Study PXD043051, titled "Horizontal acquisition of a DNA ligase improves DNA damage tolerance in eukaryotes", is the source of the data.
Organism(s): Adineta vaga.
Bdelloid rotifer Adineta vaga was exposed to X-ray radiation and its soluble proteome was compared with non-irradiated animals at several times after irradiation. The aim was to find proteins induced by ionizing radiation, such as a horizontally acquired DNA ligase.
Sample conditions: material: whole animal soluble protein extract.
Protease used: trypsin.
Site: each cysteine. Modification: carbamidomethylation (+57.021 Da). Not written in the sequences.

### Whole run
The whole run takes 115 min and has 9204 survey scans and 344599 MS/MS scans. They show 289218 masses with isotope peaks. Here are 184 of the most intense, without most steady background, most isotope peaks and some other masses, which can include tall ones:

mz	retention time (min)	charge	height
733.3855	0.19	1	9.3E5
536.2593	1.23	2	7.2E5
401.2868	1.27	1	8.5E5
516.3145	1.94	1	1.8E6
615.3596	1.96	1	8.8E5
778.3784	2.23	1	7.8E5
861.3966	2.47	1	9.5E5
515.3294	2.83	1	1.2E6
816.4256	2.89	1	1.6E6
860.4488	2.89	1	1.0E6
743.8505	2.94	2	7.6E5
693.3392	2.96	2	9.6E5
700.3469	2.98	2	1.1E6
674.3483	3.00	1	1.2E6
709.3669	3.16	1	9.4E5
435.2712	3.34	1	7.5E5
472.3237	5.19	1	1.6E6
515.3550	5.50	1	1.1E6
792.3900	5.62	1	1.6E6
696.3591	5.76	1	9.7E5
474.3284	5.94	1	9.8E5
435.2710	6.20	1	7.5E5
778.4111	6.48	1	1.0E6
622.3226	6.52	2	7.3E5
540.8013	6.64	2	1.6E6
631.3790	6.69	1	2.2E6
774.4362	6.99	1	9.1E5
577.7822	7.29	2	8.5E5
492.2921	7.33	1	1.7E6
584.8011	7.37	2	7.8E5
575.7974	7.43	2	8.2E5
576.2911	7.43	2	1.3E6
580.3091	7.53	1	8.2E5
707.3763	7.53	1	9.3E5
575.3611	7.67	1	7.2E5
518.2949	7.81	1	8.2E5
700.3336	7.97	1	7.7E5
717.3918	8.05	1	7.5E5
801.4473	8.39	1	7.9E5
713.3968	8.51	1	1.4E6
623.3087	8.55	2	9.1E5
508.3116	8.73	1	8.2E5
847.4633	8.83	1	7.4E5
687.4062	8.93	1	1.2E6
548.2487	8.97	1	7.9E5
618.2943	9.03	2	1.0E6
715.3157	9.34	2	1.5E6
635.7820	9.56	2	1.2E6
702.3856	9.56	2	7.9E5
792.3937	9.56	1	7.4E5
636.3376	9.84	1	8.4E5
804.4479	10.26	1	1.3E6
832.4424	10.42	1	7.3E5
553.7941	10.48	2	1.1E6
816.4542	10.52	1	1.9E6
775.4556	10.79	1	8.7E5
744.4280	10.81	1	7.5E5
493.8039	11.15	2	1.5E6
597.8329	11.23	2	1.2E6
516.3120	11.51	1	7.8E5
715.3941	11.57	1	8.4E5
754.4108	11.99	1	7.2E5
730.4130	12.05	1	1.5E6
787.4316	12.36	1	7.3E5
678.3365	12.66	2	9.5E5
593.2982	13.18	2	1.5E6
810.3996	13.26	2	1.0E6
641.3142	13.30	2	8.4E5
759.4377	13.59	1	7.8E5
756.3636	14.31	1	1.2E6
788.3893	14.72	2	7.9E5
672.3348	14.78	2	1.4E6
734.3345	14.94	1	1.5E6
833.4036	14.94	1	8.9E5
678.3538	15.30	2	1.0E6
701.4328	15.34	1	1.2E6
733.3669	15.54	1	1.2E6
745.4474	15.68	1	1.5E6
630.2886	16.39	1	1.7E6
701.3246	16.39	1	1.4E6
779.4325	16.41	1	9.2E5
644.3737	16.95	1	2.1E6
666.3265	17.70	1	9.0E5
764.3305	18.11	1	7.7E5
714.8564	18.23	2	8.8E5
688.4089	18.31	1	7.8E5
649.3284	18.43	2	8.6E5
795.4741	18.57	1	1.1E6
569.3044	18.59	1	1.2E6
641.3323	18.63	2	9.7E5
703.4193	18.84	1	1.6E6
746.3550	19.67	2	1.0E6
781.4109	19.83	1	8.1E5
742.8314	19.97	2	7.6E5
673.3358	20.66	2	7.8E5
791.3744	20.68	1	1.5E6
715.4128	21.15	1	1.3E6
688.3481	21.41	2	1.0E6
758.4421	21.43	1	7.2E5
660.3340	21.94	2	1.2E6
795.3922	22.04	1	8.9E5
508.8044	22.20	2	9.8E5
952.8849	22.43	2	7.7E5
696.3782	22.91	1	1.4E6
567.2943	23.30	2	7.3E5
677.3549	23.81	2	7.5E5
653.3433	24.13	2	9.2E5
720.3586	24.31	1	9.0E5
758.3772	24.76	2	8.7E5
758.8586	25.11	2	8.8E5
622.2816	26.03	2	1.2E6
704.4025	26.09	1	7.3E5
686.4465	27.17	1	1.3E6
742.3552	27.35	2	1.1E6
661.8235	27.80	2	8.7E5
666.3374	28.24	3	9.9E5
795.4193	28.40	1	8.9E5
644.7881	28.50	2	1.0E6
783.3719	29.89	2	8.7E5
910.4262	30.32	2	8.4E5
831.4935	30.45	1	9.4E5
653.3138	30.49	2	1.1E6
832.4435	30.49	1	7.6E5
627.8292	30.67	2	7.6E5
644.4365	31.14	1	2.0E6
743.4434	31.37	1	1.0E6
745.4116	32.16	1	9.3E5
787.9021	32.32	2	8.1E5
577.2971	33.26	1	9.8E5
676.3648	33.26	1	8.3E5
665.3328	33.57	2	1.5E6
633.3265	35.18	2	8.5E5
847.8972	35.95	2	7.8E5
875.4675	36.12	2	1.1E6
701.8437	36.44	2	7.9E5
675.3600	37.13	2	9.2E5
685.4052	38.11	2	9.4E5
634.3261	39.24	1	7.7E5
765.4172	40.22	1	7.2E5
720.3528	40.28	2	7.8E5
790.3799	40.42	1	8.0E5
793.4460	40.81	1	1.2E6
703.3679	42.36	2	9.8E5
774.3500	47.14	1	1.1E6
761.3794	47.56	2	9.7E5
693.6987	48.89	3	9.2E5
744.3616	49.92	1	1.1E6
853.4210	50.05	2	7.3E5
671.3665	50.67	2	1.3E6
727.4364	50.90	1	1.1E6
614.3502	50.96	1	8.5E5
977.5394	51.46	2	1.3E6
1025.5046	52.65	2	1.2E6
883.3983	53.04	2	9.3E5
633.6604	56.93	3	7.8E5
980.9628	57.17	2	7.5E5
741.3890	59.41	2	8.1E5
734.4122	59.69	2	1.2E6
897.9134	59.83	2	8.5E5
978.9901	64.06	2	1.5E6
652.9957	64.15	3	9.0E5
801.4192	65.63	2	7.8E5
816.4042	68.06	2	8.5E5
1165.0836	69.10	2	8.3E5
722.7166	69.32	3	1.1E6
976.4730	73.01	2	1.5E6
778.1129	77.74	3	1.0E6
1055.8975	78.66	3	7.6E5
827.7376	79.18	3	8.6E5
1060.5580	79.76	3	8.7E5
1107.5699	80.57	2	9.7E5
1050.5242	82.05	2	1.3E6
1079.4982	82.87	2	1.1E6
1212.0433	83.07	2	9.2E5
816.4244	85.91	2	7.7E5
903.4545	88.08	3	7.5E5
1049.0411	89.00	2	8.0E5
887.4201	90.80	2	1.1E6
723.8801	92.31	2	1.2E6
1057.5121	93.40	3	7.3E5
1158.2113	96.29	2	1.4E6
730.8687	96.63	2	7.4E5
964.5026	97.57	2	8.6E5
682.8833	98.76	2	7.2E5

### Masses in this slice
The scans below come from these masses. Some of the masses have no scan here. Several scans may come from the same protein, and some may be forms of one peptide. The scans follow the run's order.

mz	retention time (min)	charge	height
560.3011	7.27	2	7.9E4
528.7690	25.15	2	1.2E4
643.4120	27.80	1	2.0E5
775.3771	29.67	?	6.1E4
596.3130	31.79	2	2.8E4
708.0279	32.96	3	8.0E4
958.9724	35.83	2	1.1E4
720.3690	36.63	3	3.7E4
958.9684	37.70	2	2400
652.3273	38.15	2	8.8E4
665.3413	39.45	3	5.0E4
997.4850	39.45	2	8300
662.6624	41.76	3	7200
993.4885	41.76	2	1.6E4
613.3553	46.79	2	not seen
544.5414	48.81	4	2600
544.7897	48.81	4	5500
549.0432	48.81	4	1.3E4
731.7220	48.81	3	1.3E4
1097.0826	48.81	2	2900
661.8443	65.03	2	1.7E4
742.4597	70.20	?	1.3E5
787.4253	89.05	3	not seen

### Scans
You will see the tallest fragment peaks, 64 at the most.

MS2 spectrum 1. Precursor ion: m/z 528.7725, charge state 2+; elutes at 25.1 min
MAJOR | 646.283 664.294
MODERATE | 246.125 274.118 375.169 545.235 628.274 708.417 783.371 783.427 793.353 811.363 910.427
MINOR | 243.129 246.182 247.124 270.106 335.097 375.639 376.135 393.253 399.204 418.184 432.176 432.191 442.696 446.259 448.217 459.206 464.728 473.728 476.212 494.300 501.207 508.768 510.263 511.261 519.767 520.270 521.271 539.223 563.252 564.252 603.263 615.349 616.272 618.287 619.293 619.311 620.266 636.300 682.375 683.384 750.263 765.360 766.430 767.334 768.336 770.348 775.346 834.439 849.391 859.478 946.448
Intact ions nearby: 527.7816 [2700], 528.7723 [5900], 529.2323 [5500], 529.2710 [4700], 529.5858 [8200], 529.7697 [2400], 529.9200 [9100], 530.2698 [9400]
What each peak is: none
ID: unidentified

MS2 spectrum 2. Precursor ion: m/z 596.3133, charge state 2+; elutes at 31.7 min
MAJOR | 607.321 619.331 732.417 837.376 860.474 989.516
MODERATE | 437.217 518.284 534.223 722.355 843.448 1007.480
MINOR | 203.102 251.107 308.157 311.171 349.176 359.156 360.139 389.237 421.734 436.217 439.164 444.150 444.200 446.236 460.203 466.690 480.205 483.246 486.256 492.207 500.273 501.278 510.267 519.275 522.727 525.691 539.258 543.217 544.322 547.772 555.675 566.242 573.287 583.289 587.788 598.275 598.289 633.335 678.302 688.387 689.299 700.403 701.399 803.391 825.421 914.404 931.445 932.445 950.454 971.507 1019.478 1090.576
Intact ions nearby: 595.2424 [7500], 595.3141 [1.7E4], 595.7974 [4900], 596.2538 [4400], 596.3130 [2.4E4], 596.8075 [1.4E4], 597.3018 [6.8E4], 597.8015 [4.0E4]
What each peak is: y3 389.237, y4 518.284, y5 619.331, y6 732.417, y7 860.474, y8 989.516, y9 1090.576, b2 203.102, b4 460.203, b5 573.287, b7 803.391, y4-H2O 500.273, y7-NH3 843.448, y7-H2O^2 421.734, y8-H2O 971.507, y8-H2O^2 486.256, b8-H2O 914.404, parent-NH3^2 587.788, int TEQ 359.156, int TEE 360.139
ID: TTEQLTEELK
How sure: confident, 99%

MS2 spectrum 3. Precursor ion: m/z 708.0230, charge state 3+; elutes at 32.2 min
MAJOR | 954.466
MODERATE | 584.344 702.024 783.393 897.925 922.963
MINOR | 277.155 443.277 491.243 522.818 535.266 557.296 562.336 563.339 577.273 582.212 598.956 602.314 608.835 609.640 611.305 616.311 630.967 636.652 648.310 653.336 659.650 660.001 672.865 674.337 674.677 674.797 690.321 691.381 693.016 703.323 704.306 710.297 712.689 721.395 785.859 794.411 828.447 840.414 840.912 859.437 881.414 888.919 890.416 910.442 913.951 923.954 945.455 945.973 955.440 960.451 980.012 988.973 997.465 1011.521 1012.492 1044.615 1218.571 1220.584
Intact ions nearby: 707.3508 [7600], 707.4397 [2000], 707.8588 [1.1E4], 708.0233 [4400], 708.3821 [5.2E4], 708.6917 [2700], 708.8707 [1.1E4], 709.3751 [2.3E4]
What each peak is: y4 562.336, y5 691.381, y6 828.447, y10 1218.571, y13^2 783.393, y14^2 840.414, y15^2 897.925, y15^3 598.956, y16^2 954.466, y16^3 636.652, b5 557.296, y3-H2O 443.277, y8-H2O 1012.492, y15-H2O^2 888.919, y16-H2O^2 945.455, parent-H2O^3 702.024, y14^2 isotope 840.912
ID: TLIDNPHISTSDHETWKK
How sure: probable, 90%

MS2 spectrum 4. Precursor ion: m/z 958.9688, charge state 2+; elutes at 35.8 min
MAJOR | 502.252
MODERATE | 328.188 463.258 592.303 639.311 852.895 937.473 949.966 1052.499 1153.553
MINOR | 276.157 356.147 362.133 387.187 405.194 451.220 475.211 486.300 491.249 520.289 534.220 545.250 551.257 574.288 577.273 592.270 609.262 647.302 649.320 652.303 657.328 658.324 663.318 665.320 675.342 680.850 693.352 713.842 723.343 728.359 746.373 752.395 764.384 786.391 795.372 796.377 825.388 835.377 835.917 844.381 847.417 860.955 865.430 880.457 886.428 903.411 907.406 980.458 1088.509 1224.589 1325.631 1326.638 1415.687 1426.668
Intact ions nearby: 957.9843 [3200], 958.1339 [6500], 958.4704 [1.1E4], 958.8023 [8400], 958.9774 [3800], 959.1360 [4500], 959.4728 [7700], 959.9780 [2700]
What each peak is: y2 276.157, y3 405.194, y4 502.252, y5 639.311, y6 752.395, y7 880.457, y8 937.473, y9 1052.499, y10 1153.553, y10^2 577.273, y11 1224.589, y12 1325.631, y12^2 663.318, y15^2 852.895, b5 592.303, b6 693.352, b7 764.384, b8 865.430, b9 980.458, b13 1415.687, y3-H2O 387.187, y15-NH3^2 844.381, b5-H2O 574.288, b6-H2O 675.342, b7-H2O 746.373, b8-H2O 847.417, parent-H2O^2 949.966, int PEE 356.147
ID: LVEYSTATN[Deamidated]GQIHPEEK
How sure: confident, 99%

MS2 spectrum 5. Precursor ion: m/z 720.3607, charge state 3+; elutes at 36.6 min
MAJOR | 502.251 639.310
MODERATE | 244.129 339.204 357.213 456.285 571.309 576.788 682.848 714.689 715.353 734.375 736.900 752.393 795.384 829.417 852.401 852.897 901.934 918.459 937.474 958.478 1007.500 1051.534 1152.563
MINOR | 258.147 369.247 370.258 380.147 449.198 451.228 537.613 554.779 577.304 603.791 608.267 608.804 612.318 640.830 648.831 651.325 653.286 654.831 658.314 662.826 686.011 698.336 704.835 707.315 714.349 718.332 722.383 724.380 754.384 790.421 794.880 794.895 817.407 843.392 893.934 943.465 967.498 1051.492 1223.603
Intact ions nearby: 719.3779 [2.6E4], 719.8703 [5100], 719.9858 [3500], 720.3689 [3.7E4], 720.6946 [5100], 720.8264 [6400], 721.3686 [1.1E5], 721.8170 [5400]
Relative to scan 4, the neutral mass is about 242.14 Da heavier. The peaks in common include scan 4's y4, y5, y6 and y8.
What each peak is: y4 502.251, y5 639.310, y6 752.393, y8 937.474, y10 1152.563, y10^2 576.788, y11 1223.603, y12^2 662.826, y15^2 852.401, y16^2 901.934, y17^2 958.478, b2 244.129, b3 357.213, b4 456.285, b9 1007.500, b10^2 554.779, b15^2 829.417, y2-H2O 258.147, y6-H2O 734.375, y11-NH3^2 603.791, y15-H2O^2 843.392, b3-H2O 339.204, b7-H2O 817.407, b8-H2O 918.459, parent-H2O^3 714.349, parent-NH3^3 714.689, int EYS 380.147, y15^2 isotope 852.897
ID: DKLVEYSTATNGQIHPEEK
How sure: confident, 99%

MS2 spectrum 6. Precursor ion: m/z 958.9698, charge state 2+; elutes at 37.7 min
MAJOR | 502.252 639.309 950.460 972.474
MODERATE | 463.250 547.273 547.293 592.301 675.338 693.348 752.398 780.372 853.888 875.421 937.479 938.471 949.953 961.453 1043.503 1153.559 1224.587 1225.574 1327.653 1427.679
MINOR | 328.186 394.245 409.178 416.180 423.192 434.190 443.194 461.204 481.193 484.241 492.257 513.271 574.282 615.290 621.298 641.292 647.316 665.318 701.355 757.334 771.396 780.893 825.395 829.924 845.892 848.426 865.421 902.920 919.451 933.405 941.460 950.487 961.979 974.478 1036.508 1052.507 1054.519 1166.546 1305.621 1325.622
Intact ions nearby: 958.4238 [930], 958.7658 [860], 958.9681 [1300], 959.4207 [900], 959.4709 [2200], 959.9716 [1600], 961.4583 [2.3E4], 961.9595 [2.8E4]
The same precursor as scan 4, but 2 min later. The peaks in common include scan 4's y4, y5, y6, y8, y9, y10, y11 and y12.
What each peak is: y4 502.252, y5 639.309, y6 752.398, y8 937.479, y9 1052.507, y10 1153.559, y11 1224.587, y12 1325.622, b5 592.301, b6 693.348, b8 865.421, y4-H2O 484.241, y5-H2O 621.298, b5-H2O 574.282, b6-H2O 675.338, parent-H2O^2 949.953, parent-NH3^2 950.460, int YSTA 423.192, int EYST 481.193
ID: LVEYSTATN[Deamidated]GQIHPEEK
How sure: probable, 90%
Could also be: LVEYSTATNGQ[Deamidated]IHPEEK, unlikely, 10%

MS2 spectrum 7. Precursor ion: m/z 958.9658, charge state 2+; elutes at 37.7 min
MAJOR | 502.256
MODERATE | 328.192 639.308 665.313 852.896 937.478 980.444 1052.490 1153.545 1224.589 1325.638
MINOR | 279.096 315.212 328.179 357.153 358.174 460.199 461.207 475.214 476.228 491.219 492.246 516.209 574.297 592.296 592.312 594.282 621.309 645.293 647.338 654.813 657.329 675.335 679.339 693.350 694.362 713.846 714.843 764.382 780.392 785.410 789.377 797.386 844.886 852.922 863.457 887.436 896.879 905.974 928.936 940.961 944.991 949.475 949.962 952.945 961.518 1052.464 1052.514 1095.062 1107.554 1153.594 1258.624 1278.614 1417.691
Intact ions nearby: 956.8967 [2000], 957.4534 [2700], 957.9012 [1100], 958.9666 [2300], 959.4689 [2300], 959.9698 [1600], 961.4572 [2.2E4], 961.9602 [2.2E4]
Same precursor as scan 4, but 2 min later. Recurring here: scan 4's y4, y5, y8, y9, y10, y11, y12 and y15^2.
What each peak is: y4 502.256, y5 639.308, y8 937.478, y9 1052.490, y10 1153.545, y11 1224.589, y12 1325.638, y15^2 852.896, b5 592.296, b6 693.350, b7 764.382, b9 980.444, b12 1278.614, y5-H2O 621.309, y12-NH3^2 654.813, b5-H2O 574.297, b6-H2O 675.335, parent-H2O^2 949.962
ID: LVEYSTATN[Deamidated]GQIHPEEK
How sure: confident, 99%

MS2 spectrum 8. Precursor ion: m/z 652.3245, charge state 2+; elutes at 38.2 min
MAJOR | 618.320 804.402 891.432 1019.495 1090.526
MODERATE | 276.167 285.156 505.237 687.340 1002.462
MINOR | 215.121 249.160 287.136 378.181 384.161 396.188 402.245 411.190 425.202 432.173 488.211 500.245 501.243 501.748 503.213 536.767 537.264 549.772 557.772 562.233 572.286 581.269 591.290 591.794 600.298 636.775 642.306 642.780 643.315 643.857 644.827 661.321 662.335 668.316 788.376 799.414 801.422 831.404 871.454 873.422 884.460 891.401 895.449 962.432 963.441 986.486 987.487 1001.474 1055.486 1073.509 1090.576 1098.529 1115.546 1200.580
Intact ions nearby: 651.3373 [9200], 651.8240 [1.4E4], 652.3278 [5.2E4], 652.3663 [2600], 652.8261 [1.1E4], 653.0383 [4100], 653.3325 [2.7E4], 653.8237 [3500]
What each peak is: y2 276.167, y4 505.237, y5 618.320, y6 804.402, y7 891.432, y8 1019.495, y9 1090.526, b3 285.156, b5 500.245, b7 799.414, y4-NH3 488.211, y7-H2O 873.422, y8-H2O 1001.474, y8-NH3 1002.462, y8-H2O^2 501.243, y9-NH3 1073.509, y9-H2O^2 536.767, b4-NH3 396.188, b6-H2O 668.316, b8-H2O 895.449, parent-H2O^2 643.315, int AQS 287.136
ID: NVAQSWINDTR
How sure: confident, 99%

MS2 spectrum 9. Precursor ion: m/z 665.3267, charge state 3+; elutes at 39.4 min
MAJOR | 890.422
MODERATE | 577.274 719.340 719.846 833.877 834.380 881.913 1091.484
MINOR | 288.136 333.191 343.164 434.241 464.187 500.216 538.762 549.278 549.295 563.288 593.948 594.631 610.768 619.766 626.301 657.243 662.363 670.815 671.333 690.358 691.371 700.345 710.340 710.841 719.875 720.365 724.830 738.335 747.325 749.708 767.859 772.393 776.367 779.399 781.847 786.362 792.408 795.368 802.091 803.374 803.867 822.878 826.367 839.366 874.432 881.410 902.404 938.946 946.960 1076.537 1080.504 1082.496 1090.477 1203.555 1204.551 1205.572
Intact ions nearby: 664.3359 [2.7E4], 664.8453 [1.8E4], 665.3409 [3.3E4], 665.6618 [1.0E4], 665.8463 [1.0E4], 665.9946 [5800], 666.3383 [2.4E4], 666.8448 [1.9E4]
Compared with scan 3, this peptide measures about 128.09 Da lighter. Moved by the same mass, divided by the ion's charge: that scan's y4 to 434.241 (y3 here), y5 to 563.288 (y4 here), y6 to 700.345 (y5 here), y10 to 1090.477 (y9 here), y13^2 to 719.340 (y12^2 here).
What each peak is: y2 333.191, y3 434.241, y4 563.288, y5 700.345, y7 902.404, y9 1090.477, y10 1203.555, y11^2 670.815, y12^2 719.340, y13^2 776.367, y14^2 833.877, y15^2 890.422, y15^3 593.948, y16^2 946.960, y12-H2O^2 710.340, y12-NH3^2 710.841, y13-NH3^2 767.859, y15-H2O^2 881.410, y15-NH3^2 881.913, b15-NH3^2 822.878, int TW 288.136, int IDN 343.164, int DNPH 464.187, y12^2 isotope 719.846, y14^2 isotope 834.380, y10 isotope 1204.551
ID: TLIDNPHISTSDHETWK
How sure: confident, 99%

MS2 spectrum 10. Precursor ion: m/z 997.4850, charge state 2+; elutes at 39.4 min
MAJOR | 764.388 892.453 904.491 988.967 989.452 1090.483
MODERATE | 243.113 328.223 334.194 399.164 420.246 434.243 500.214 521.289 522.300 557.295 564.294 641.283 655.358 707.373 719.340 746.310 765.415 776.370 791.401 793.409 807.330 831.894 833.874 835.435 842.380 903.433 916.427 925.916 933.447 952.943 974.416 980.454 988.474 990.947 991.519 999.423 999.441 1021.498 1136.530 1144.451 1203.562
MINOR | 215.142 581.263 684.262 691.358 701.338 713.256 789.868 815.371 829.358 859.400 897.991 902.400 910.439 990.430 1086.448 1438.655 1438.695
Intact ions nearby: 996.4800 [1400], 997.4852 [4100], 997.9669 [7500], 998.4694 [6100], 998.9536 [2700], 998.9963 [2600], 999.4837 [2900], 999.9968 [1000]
The same neutral mass as scan 9, in a different charge state and at about the same time. Shared peaks include scan 9's y3, y7, y9, y10, y12^2, y13^2 and y14^2.
What each peak is: y3 434.243, y6 815.371, y7 902.400, y9 1090.483, y10 1203.562, y12^2 719.340, y13^2 776.370, y14^2 833.874, b2 215.142, b3 328.223, b5 557.295, b7 791.401, b8 904.491, b9 991.519, parent-H2O^2 988.474, parent-NH3^2 988.967
ID: TLIDNPHISTSDHETWK
How sure: confident, 99%

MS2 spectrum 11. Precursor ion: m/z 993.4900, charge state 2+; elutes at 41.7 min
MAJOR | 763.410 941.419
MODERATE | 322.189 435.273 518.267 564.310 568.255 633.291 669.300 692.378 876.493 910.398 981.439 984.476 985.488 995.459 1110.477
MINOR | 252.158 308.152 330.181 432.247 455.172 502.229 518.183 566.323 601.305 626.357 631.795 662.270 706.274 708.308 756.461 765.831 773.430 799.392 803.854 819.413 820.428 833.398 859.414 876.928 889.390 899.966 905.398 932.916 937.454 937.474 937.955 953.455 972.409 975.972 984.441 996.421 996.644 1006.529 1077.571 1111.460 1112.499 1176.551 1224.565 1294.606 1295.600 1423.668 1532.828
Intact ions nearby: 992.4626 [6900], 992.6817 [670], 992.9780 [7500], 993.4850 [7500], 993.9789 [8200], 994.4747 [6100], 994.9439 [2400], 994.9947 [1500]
What each peak is: y4 518.267, y5 633.291, y7 910.398, y8 981.439, y9 1110.477, y11 1294.606, b3 322.189, b4 435.273, b5 564.310, b6 692.378, b7 763.410, b8 876.493, y15-H2O^2 859.414, b15-H2O^2 833.398, parent-H2O^2 984.476, y11 isotope 1295.600
ID: LHAIEQAIEANYDSQQR
How sure: confident, 99%

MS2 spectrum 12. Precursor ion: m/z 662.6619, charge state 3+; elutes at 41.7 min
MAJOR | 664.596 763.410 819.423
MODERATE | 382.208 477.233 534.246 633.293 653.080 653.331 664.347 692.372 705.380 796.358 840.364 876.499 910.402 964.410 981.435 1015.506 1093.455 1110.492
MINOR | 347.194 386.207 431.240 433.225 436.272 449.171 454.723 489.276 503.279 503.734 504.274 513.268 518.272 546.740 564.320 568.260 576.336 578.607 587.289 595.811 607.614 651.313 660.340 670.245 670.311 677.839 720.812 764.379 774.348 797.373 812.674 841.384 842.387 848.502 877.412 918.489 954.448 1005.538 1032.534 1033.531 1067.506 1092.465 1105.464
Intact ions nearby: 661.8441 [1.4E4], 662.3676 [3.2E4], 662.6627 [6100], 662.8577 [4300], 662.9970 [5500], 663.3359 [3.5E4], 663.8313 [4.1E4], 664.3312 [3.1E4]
Same neutral mass as scan 11, in a different charge state and at about the same time. The peaks in common include scan 11's b6, b7, b8, y4, y5, y7, y8 and y9.
What each peak is: y3 431.240, y4 518.272, y5 633.293, y6 796.358, y7 910.402, y8 981.435, y9 1110.492, b5 564.320, b6 692.372, b7 763.410, b7^2 382.208, b8 876.499, b9 1005.538, b9^2 503.279, b11^2 595.811, b15^2 842.387, y8-NH3 964.410, y9-H2O 1092.465, y9-NH3 1093.455, y9-H2O^2 546.740, b11-NH3^2 587.289, a8 848.502
ID: LHAIEQAIEANYDSQQR
How sure: confident, 99%

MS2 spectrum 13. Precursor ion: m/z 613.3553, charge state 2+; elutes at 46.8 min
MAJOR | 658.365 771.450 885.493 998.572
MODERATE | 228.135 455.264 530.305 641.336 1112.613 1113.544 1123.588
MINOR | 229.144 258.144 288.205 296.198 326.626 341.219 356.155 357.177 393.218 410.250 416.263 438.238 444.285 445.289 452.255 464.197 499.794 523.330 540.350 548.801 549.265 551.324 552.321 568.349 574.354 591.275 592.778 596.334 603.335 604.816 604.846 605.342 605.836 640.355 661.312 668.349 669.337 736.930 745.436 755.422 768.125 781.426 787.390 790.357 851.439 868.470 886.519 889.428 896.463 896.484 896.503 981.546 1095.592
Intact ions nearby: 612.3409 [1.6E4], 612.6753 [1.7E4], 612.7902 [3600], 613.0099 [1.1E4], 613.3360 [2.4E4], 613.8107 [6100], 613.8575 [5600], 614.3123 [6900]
What each peak is: y2 288.205, y3 416.263, y4 530.305, y5 658.365, y6 771.450, y7 885.493, y8 998.572, y8^2 499.794, y9 1112.613, b2 228.135, b3 341.219, b4 455.264, b5 568.349, y5-NH3 641.336, y7-NH3 868.470, y8-NH3 981.546, y9-NH3 1095.592, b4-NH3 438.238, b5-NH3 551.324, a5 540.350, parent-NH3^2 604.846
ID: INLNLQNQLR
How sure: confident, 99%

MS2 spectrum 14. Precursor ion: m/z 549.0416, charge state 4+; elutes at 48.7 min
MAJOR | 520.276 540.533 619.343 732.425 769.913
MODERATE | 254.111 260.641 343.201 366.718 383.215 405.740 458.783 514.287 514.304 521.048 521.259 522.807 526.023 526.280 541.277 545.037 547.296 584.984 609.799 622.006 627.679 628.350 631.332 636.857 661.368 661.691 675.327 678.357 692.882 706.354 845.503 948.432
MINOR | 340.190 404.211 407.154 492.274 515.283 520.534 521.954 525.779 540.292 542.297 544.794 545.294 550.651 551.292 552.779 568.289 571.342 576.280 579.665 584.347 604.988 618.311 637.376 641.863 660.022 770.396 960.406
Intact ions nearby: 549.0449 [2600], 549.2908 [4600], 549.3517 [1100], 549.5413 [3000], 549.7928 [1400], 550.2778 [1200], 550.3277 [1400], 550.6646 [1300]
What each peak is: y3 383.215, y4 520.276, y4^2 260.641, y5 619.343, y6 732.425, y6^2 366.718, y7 845.503, y8^2 458.783, y9^2 522.807, y11^2 636.857, y13^2 769.913, y14^3 547.296, y15^3 584.984, y16^3 627.679, y17^3 661.368, y18^4 520.534, y9-NH3^2 514.287, y11-NH3^2 628.350, y12-NH3^2 692.882, parent-NH3^4 544.794, int TQL 343.201, int PTQLTH 678.357
ID: NPTQLTHEDLQALLVHAHR
How sure: confident, 99%

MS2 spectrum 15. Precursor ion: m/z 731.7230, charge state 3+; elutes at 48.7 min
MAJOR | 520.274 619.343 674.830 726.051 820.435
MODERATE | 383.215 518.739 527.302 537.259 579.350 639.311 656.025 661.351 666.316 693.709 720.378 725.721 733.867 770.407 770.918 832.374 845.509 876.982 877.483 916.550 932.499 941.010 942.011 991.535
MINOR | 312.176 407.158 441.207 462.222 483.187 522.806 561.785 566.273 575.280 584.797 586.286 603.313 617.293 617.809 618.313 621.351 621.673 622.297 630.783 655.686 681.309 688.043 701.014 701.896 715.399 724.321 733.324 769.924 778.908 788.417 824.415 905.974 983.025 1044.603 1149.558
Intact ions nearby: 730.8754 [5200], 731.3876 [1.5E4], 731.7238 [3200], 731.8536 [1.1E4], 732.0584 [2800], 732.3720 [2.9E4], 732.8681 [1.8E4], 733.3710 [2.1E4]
The same neutral mass as scan 14, in a different charge state and at about the same time. Shared peaks include scan 14's y3, y4, y5, y7 and y9^2.
What each peak is: y2 312.176, y3 383.215, y4 520.274, y5 619.343, y7 845.509, y8 916.550, y9 1044.603, y9^2 522.806, y10^2 579.350, y14^2 820.435, y15^2 876.982, y16^2 941.010, y17^2 991.535, y18^3 693.709, b4 441.207, b9^2 518.739, b10 1149.558, b10^2 575.280, b11^2 639.311, b12^2 674.830, b16^2 905.974, y6-NH3 715.399, y17-NH3^2 983.025, b10-H2O^2 566.273, b12-NH3^2 666.316, b14-H2O^2 778.908, b17-H2O^2 932.499, parent-H2O^3 725.721, parent-NH3^3 726.051, int THED 483.187, y15^2 isotope 877.483
ID: NPTQLTHEDLQALLVHAHR
How sure: confident, 99%

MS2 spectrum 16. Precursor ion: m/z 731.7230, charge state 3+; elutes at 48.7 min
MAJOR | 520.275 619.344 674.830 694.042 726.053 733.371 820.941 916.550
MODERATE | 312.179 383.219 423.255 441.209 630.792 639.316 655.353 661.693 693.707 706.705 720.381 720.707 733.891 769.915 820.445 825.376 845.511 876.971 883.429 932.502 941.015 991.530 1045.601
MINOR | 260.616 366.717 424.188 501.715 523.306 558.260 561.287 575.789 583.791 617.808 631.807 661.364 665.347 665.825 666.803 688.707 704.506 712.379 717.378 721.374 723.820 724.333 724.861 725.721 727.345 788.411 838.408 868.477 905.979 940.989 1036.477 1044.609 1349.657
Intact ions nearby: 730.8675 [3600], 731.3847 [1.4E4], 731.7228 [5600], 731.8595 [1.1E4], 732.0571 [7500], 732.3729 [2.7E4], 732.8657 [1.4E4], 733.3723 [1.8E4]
The same precursor as scan 15 and at about the same time. Shared peaks include that scan's y7, y8, y9, y14^2, y15^2, y16^2, y17^2 and y18^3.
What each peak is: y2 312.179, y3 383.219, y4 520.275, y5 619.344, y6^2 366.717, y7 845.511, y7^2 423.255, y8 916.550, y9 1044.609, y13^2 769.915, y14^2 820.445, y15^2 876.971, y16^2 941.015, y17^2 991.530, y17^3 661.364, y18^3 693.707, b4 441.209, b6 655.353, b9 1036.477, b11^2 639.316, b12^2 674.830, b16^2 905.979, y15-NH3^2 868.477, b4-NH3 424.188, b11-NH3^2 630.792, b12-H2O^2 665.825, b17-H2O^2 932.502, parent-H2O^3 725.721, parent-NH3^3 726.053, y18^3 isotope 694.042
ID: NPTQLTHEDLQALLVHAHR
How sure: confident, 99%

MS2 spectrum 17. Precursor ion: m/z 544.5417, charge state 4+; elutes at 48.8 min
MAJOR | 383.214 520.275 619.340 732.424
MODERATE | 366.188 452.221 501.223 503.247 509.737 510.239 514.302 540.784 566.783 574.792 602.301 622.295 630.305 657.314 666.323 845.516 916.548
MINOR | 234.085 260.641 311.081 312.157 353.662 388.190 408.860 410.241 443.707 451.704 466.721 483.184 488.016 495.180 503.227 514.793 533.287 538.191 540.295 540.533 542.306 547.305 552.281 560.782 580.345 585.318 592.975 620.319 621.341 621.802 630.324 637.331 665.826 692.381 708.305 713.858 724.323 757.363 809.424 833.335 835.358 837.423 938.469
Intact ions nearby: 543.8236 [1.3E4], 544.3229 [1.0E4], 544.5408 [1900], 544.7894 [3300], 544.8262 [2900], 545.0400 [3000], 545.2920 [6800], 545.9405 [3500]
What each peak is: y3 383.214, y4 520.275, y4^2 260.641, y5 619.340, y6 732.424, y7 845.516, y8 916.548, y12^2 692.381, b8^2 452.221, b9^2 509.737, b11^2 630.305, b12^2 665.826, y3-NH3 366.188, y4-NH3 503.247, y9-NH3^2 514.302, b6-H2O 637.331, b7-NH3^2 388.190, b8-NH3^2 443.707, b9-NH3^2 501.223, b11-NH3^2 621.802, b12-NH3^2 657.314, b13-NH3^2 713.858
ID: NPTQLTHE[Dehydrated]DLQALLVHAHR
How sure: possible, 45%
Could also be: NPTQLTHED[Dehydrated]LQALLVHAHR, unlikely, 30%; NPTQLT[Dehydrated]HEDLQALLVHAHR, unlikely, 10%; NPT[Dehydrated]QLTHEDLQALLVHAHR, unlikely, 5%

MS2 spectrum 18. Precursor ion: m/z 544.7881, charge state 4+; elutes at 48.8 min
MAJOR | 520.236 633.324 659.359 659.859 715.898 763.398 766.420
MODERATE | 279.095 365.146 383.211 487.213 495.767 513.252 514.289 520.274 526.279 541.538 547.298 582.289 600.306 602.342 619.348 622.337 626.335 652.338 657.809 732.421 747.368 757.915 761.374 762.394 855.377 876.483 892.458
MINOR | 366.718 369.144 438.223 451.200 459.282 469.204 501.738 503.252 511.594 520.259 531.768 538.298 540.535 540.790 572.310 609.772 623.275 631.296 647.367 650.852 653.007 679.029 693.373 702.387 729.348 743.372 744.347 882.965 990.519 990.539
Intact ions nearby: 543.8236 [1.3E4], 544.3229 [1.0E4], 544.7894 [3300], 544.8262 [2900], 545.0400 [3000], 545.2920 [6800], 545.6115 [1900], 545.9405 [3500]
What each peak is: y3 383.211, y4 520.274, y5 619.348, y6 732.421, y6^2 366.718, y9^2 514.289, y4-NH3 503.252, b12-NH3^2 657.809, parent-NH3^4 540.535, parent-NH3^4 isotope 540.790
ID: NPTQLTHEDLQ[Ammonia-loss]ALLVHAHR
How sure: unlikely, 25%
Could also be: N[Ammonia-loss]PTQLTHEDLQALLVHAHR, unlikely, 10%

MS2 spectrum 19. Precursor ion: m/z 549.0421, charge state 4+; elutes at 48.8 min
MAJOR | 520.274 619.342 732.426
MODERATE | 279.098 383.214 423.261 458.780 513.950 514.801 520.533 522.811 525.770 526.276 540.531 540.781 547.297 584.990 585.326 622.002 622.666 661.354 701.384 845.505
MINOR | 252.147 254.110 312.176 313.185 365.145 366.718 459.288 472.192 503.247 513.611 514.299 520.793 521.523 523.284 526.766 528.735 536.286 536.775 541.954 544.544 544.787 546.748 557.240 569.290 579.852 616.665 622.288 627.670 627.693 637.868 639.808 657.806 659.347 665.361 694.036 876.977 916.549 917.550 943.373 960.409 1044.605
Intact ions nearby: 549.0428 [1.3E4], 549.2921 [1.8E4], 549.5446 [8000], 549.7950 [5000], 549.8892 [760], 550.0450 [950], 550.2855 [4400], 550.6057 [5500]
Same precursor as scan 14 and at about the same time. Recurring here: scan 14's y7, y8^2, y9^2, y14^3, y15^3, y16^3, y17^3 and y18^4.
What each peak is: y2 312.176, y3 383.214, y4 520.274, y5 619.342, y6 732.426, y6^2 366.718, y7 845.505, y7^2 423.261, y8 916.549, y8^2 458.780, y9 1044.605, y9^2 522.811, y12^2 701.384, y13^3 513.611, y14^3 547.297, y15^2 876.977, y15^3 584.990, y16^3 627.670, y17^3 661.354, y18^4 520.533, y4-NH3 503.247, y9-NH3^2 514.299, b5-H2O 536.286, parent-H2O^4 544.544, parent-NH3^4 544.787, int LQA 313.185, y13^3 isotope 513.950, y15^3 isotope 585.326, y8 isotope 917.550
ID: NPTQLTHEDLQALLVHAHR
How sure: confident, 99%

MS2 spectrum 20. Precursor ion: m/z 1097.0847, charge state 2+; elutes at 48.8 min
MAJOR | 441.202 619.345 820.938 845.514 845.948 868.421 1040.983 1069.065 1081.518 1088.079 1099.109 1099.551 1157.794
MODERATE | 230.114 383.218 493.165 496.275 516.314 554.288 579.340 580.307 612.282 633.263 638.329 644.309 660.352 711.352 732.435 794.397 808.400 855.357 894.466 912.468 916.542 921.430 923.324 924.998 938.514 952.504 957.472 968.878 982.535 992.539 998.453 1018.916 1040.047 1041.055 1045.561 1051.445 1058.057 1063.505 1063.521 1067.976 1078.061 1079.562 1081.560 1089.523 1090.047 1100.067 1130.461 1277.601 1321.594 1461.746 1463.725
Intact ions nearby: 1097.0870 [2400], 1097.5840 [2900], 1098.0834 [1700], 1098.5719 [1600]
The same neutral mass as scan 15, at another charge and at about the same time. Shared peaks include scan 15's b4, y3, y5, y7, y8 and y10^2.
What each peak is: y3 383.218, y5 619.345, y6 732.435, y7 845.514, y8 916.542, y10^2 579.340, y18^2 1040.047, b4 441.202, b5 554.288, b8 921.430, b11 1277.601, b13 1461.746, y17-H2O^2 982.535, parent-H2O^2 1088.079
ID: NPTQLTHEDLQALLVHAHR
How sure: confident, 98%

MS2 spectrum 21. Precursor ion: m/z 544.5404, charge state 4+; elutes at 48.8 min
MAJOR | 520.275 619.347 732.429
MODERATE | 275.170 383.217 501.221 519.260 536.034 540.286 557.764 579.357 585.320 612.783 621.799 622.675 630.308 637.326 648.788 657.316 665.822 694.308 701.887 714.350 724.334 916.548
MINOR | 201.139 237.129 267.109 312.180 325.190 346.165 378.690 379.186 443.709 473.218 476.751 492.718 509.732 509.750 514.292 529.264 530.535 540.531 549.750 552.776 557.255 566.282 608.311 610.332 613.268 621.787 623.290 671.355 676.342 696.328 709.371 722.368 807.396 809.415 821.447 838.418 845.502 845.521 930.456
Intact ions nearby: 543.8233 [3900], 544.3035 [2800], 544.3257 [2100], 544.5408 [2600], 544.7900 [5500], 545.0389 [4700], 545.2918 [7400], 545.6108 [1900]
What each peak is: y2 312.180, y3 383.217, y4 520.275, y5 619.347, y6 732.429, y7 845.502, y8 916.548, y10^2 579.357, b6 637.326, b9^2 509.732, b10^2 566.282, b11^2 630.308, b12^2 665.822, b13^2 722.368, y9-NH3^2 514.292, b5-NH3 519.260, b7-H2O^2 378.690, b7-NH3^2 379.186, b8-NH3^2 443.709, b9-NH3^2 501.221, b10-NH3^2 557.764, b11-NH3^2 621.787, b12-NH3^2 657.316, parent-NH3^4 540.286, int HE 267.109, int T[Dehydrated]QL 325.190, int HAH 346.165
ID: NPT[Dehydrated]QLTHEDLQALLVHAHR
How sure: unlikely, 35%
Could also be: NPTQLT[Dehydrated]HEDLQALLVHAHR, unlikely, 25%; NPTQLTHED[Dehydrated]LQALLVHAHR, unlikely, 15%; NPTQLTHE[Dehydrated]DLQALLVHAHR, unlikely, 10%

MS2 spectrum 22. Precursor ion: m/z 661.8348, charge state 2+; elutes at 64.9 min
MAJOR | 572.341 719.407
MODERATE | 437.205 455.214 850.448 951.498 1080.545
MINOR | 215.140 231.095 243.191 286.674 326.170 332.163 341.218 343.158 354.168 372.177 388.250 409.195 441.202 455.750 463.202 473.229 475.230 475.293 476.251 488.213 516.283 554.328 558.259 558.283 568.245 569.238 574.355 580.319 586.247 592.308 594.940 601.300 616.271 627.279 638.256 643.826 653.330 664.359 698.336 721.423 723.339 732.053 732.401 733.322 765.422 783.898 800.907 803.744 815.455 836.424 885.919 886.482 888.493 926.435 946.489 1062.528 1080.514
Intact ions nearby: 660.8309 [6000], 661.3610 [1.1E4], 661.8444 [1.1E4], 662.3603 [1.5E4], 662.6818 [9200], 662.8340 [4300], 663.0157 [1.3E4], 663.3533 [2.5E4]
What each peak is: y4 388.250, y5 475.293, y6 572.341, y6^2 286.674, y7 719.407, y8 850.448, y9 951.498, y9^2 476.251, y10 1080.545, b3 372.177, b4 473.229, y6-H2O 554.328, y10-H2O 1062.528, b3-H2O 354.168, b4-H2O 455.214, b5-H2O 586.247, b6-H2O 733.322, a2 215.140, parent-NH3^2 653.330, int FPS 332.163, int MFPS 463.202
ID: EIETMFPSLAGK
How sure: confident, 99%

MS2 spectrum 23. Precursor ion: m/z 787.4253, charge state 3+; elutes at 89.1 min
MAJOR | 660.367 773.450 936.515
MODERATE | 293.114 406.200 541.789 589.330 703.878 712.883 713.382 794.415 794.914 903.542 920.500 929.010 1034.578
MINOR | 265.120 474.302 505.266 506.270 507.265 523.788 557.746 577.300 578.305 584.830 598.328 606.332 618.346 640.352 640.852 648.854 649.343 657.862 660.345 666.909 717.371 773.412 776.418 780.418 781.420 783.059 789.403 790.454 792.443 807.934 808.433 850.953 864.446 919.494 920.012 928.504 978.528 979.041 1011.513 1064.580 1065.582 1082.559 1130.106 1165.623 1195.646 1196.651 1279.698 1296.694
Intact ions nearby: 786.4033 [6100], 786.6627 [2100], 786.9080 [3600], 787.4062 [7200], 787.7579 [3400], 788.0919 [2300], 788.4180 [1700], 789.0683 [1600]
What each peak is: y4 474.302, y5 589.330, y6 660.367, y7 773.450, y8 936.515, y9 1064.580, y10 1165.623, y14^2 807.934, y16^2 928.504, y18^2 1034.578, b2 293.114, b3 406.200, b4 505.266, b5 618.346, b8 1011.513, b8^2 506.270, b9 1082.559, b9^2 541.789, b10 1195.646, b10^2 598.328, b11 1296.694, b11^2 648.854, b12^2 712.883, b13^2 794.415, b14^2 850.953, y8-NH3 919.494, y9-H2O^2 523.788, b12-H2O^2 703.878, a2 265.120, parent-H2O^3 781.420, int LQHQ 507.265, b12^2 isotope 713.382, b13^2 isotope 794.914, y14^2 isotope 808.433, y16^2 isotope 929.010
ID: YEIVLQHQALTQYLADVLSR
How sure: confident, 99%

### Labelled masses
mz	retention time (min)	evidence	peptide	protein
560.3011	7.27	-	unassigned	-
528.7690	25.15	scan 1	unassigned	-
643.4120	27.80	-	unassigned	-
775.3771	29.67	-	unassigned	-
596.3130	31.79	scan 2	TTEQLTEELK	MICOS complex subunit MIC60 (A0A816D6U7)
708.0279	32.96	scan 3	TLIDNPHISTSDHETWKK	MICOS complex subunit MIC60 (A0A816D6U7)
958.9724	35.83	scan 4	LVEYSTATN[Deamidated]GQIHPEEK	MICOS complex subunit MIC60 (A0A816D6U7)
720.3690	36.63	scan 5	DKLVEYSTATNGQIHPEEK	MICOS complex subunit MIC60 (A0A816D6U7)
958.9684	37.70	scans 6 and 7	LVEYSTATN[Deamidated]GQIHPEEK	MICOS complex subunit MIC60 (A0A816D6U7)
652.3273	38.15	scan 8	NVAQSWINDTR	a variant or close relative of MICOS complex subunit MIC60 (A0A816D6U7)
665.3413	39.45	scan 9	TLIDNPHISTSDHETWK	MICOS complex subunit MIC60 (A0A816D6U7)
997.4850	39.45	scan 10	TLIDNPHISTSDHETWK	MICOS complex subunit MIC60 (A0A816D6U7)
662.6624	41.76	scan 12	LHAIEQAIEANYDSQQR	MICOS complex subunit MIC60 (A0A816D6U7)
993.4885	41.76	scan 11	LHAIEQAIEANYDSQQR	MICOS complex subunit MIC60 (A0A816D6U7)
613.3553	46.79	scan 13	INLNLQNQLR	MICOS complex subunit MIC60 (A0A816D6U7)
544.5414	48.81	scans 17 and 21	NPTQLTHE[Dehydrated]DLQALLVHAHR (site uncertain)	MICOS complex subunit MIC60 (A0A816D6U7)
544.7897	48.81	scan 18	NPTQLTHEDLQ[Ammonia-loss]ALLVHAHR (only a guess)	MICOS complex subunit MIC60 (A0A816D6U7), if the peptide is right
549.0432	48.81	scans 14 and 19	NPTQLTHEDLQALLVHAHR	MICOS complex subunit MIC60 (A0A816D6U7)
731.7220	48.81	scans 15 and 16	NPTQLTHEDLQALLVHAHR	MICOS complex subunit MIC60 (A0A816D6U7)
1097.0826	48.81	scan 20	NPTQLTHEDLQALLVHAHR	MICOS complex subunit MIC60 (A0A816D6U7)
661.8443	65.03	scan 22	EIETMFPSLAGK	MICOS complex subunit MIC60 (A0A816D6U7)
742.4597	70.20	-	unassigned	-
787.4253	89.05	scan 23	YEIVLQHQALTQYLADVLSR	MICOS complex subunit MIC60 (A0A816D6U7)

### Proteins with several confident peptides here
- Scans 2, 3, 4, 5, 6, 7, 8, 9, 10, 11, 12, 13, 14, 15, 16, 17, 19, 20, 21, 22 and 23: 11 peptides of MICOS complex subunit MIC60 (EDS130_LOCUS19281, A0A816D6U7, Adineta ricciae) or of its close relatives. Scan 18 may belong here too.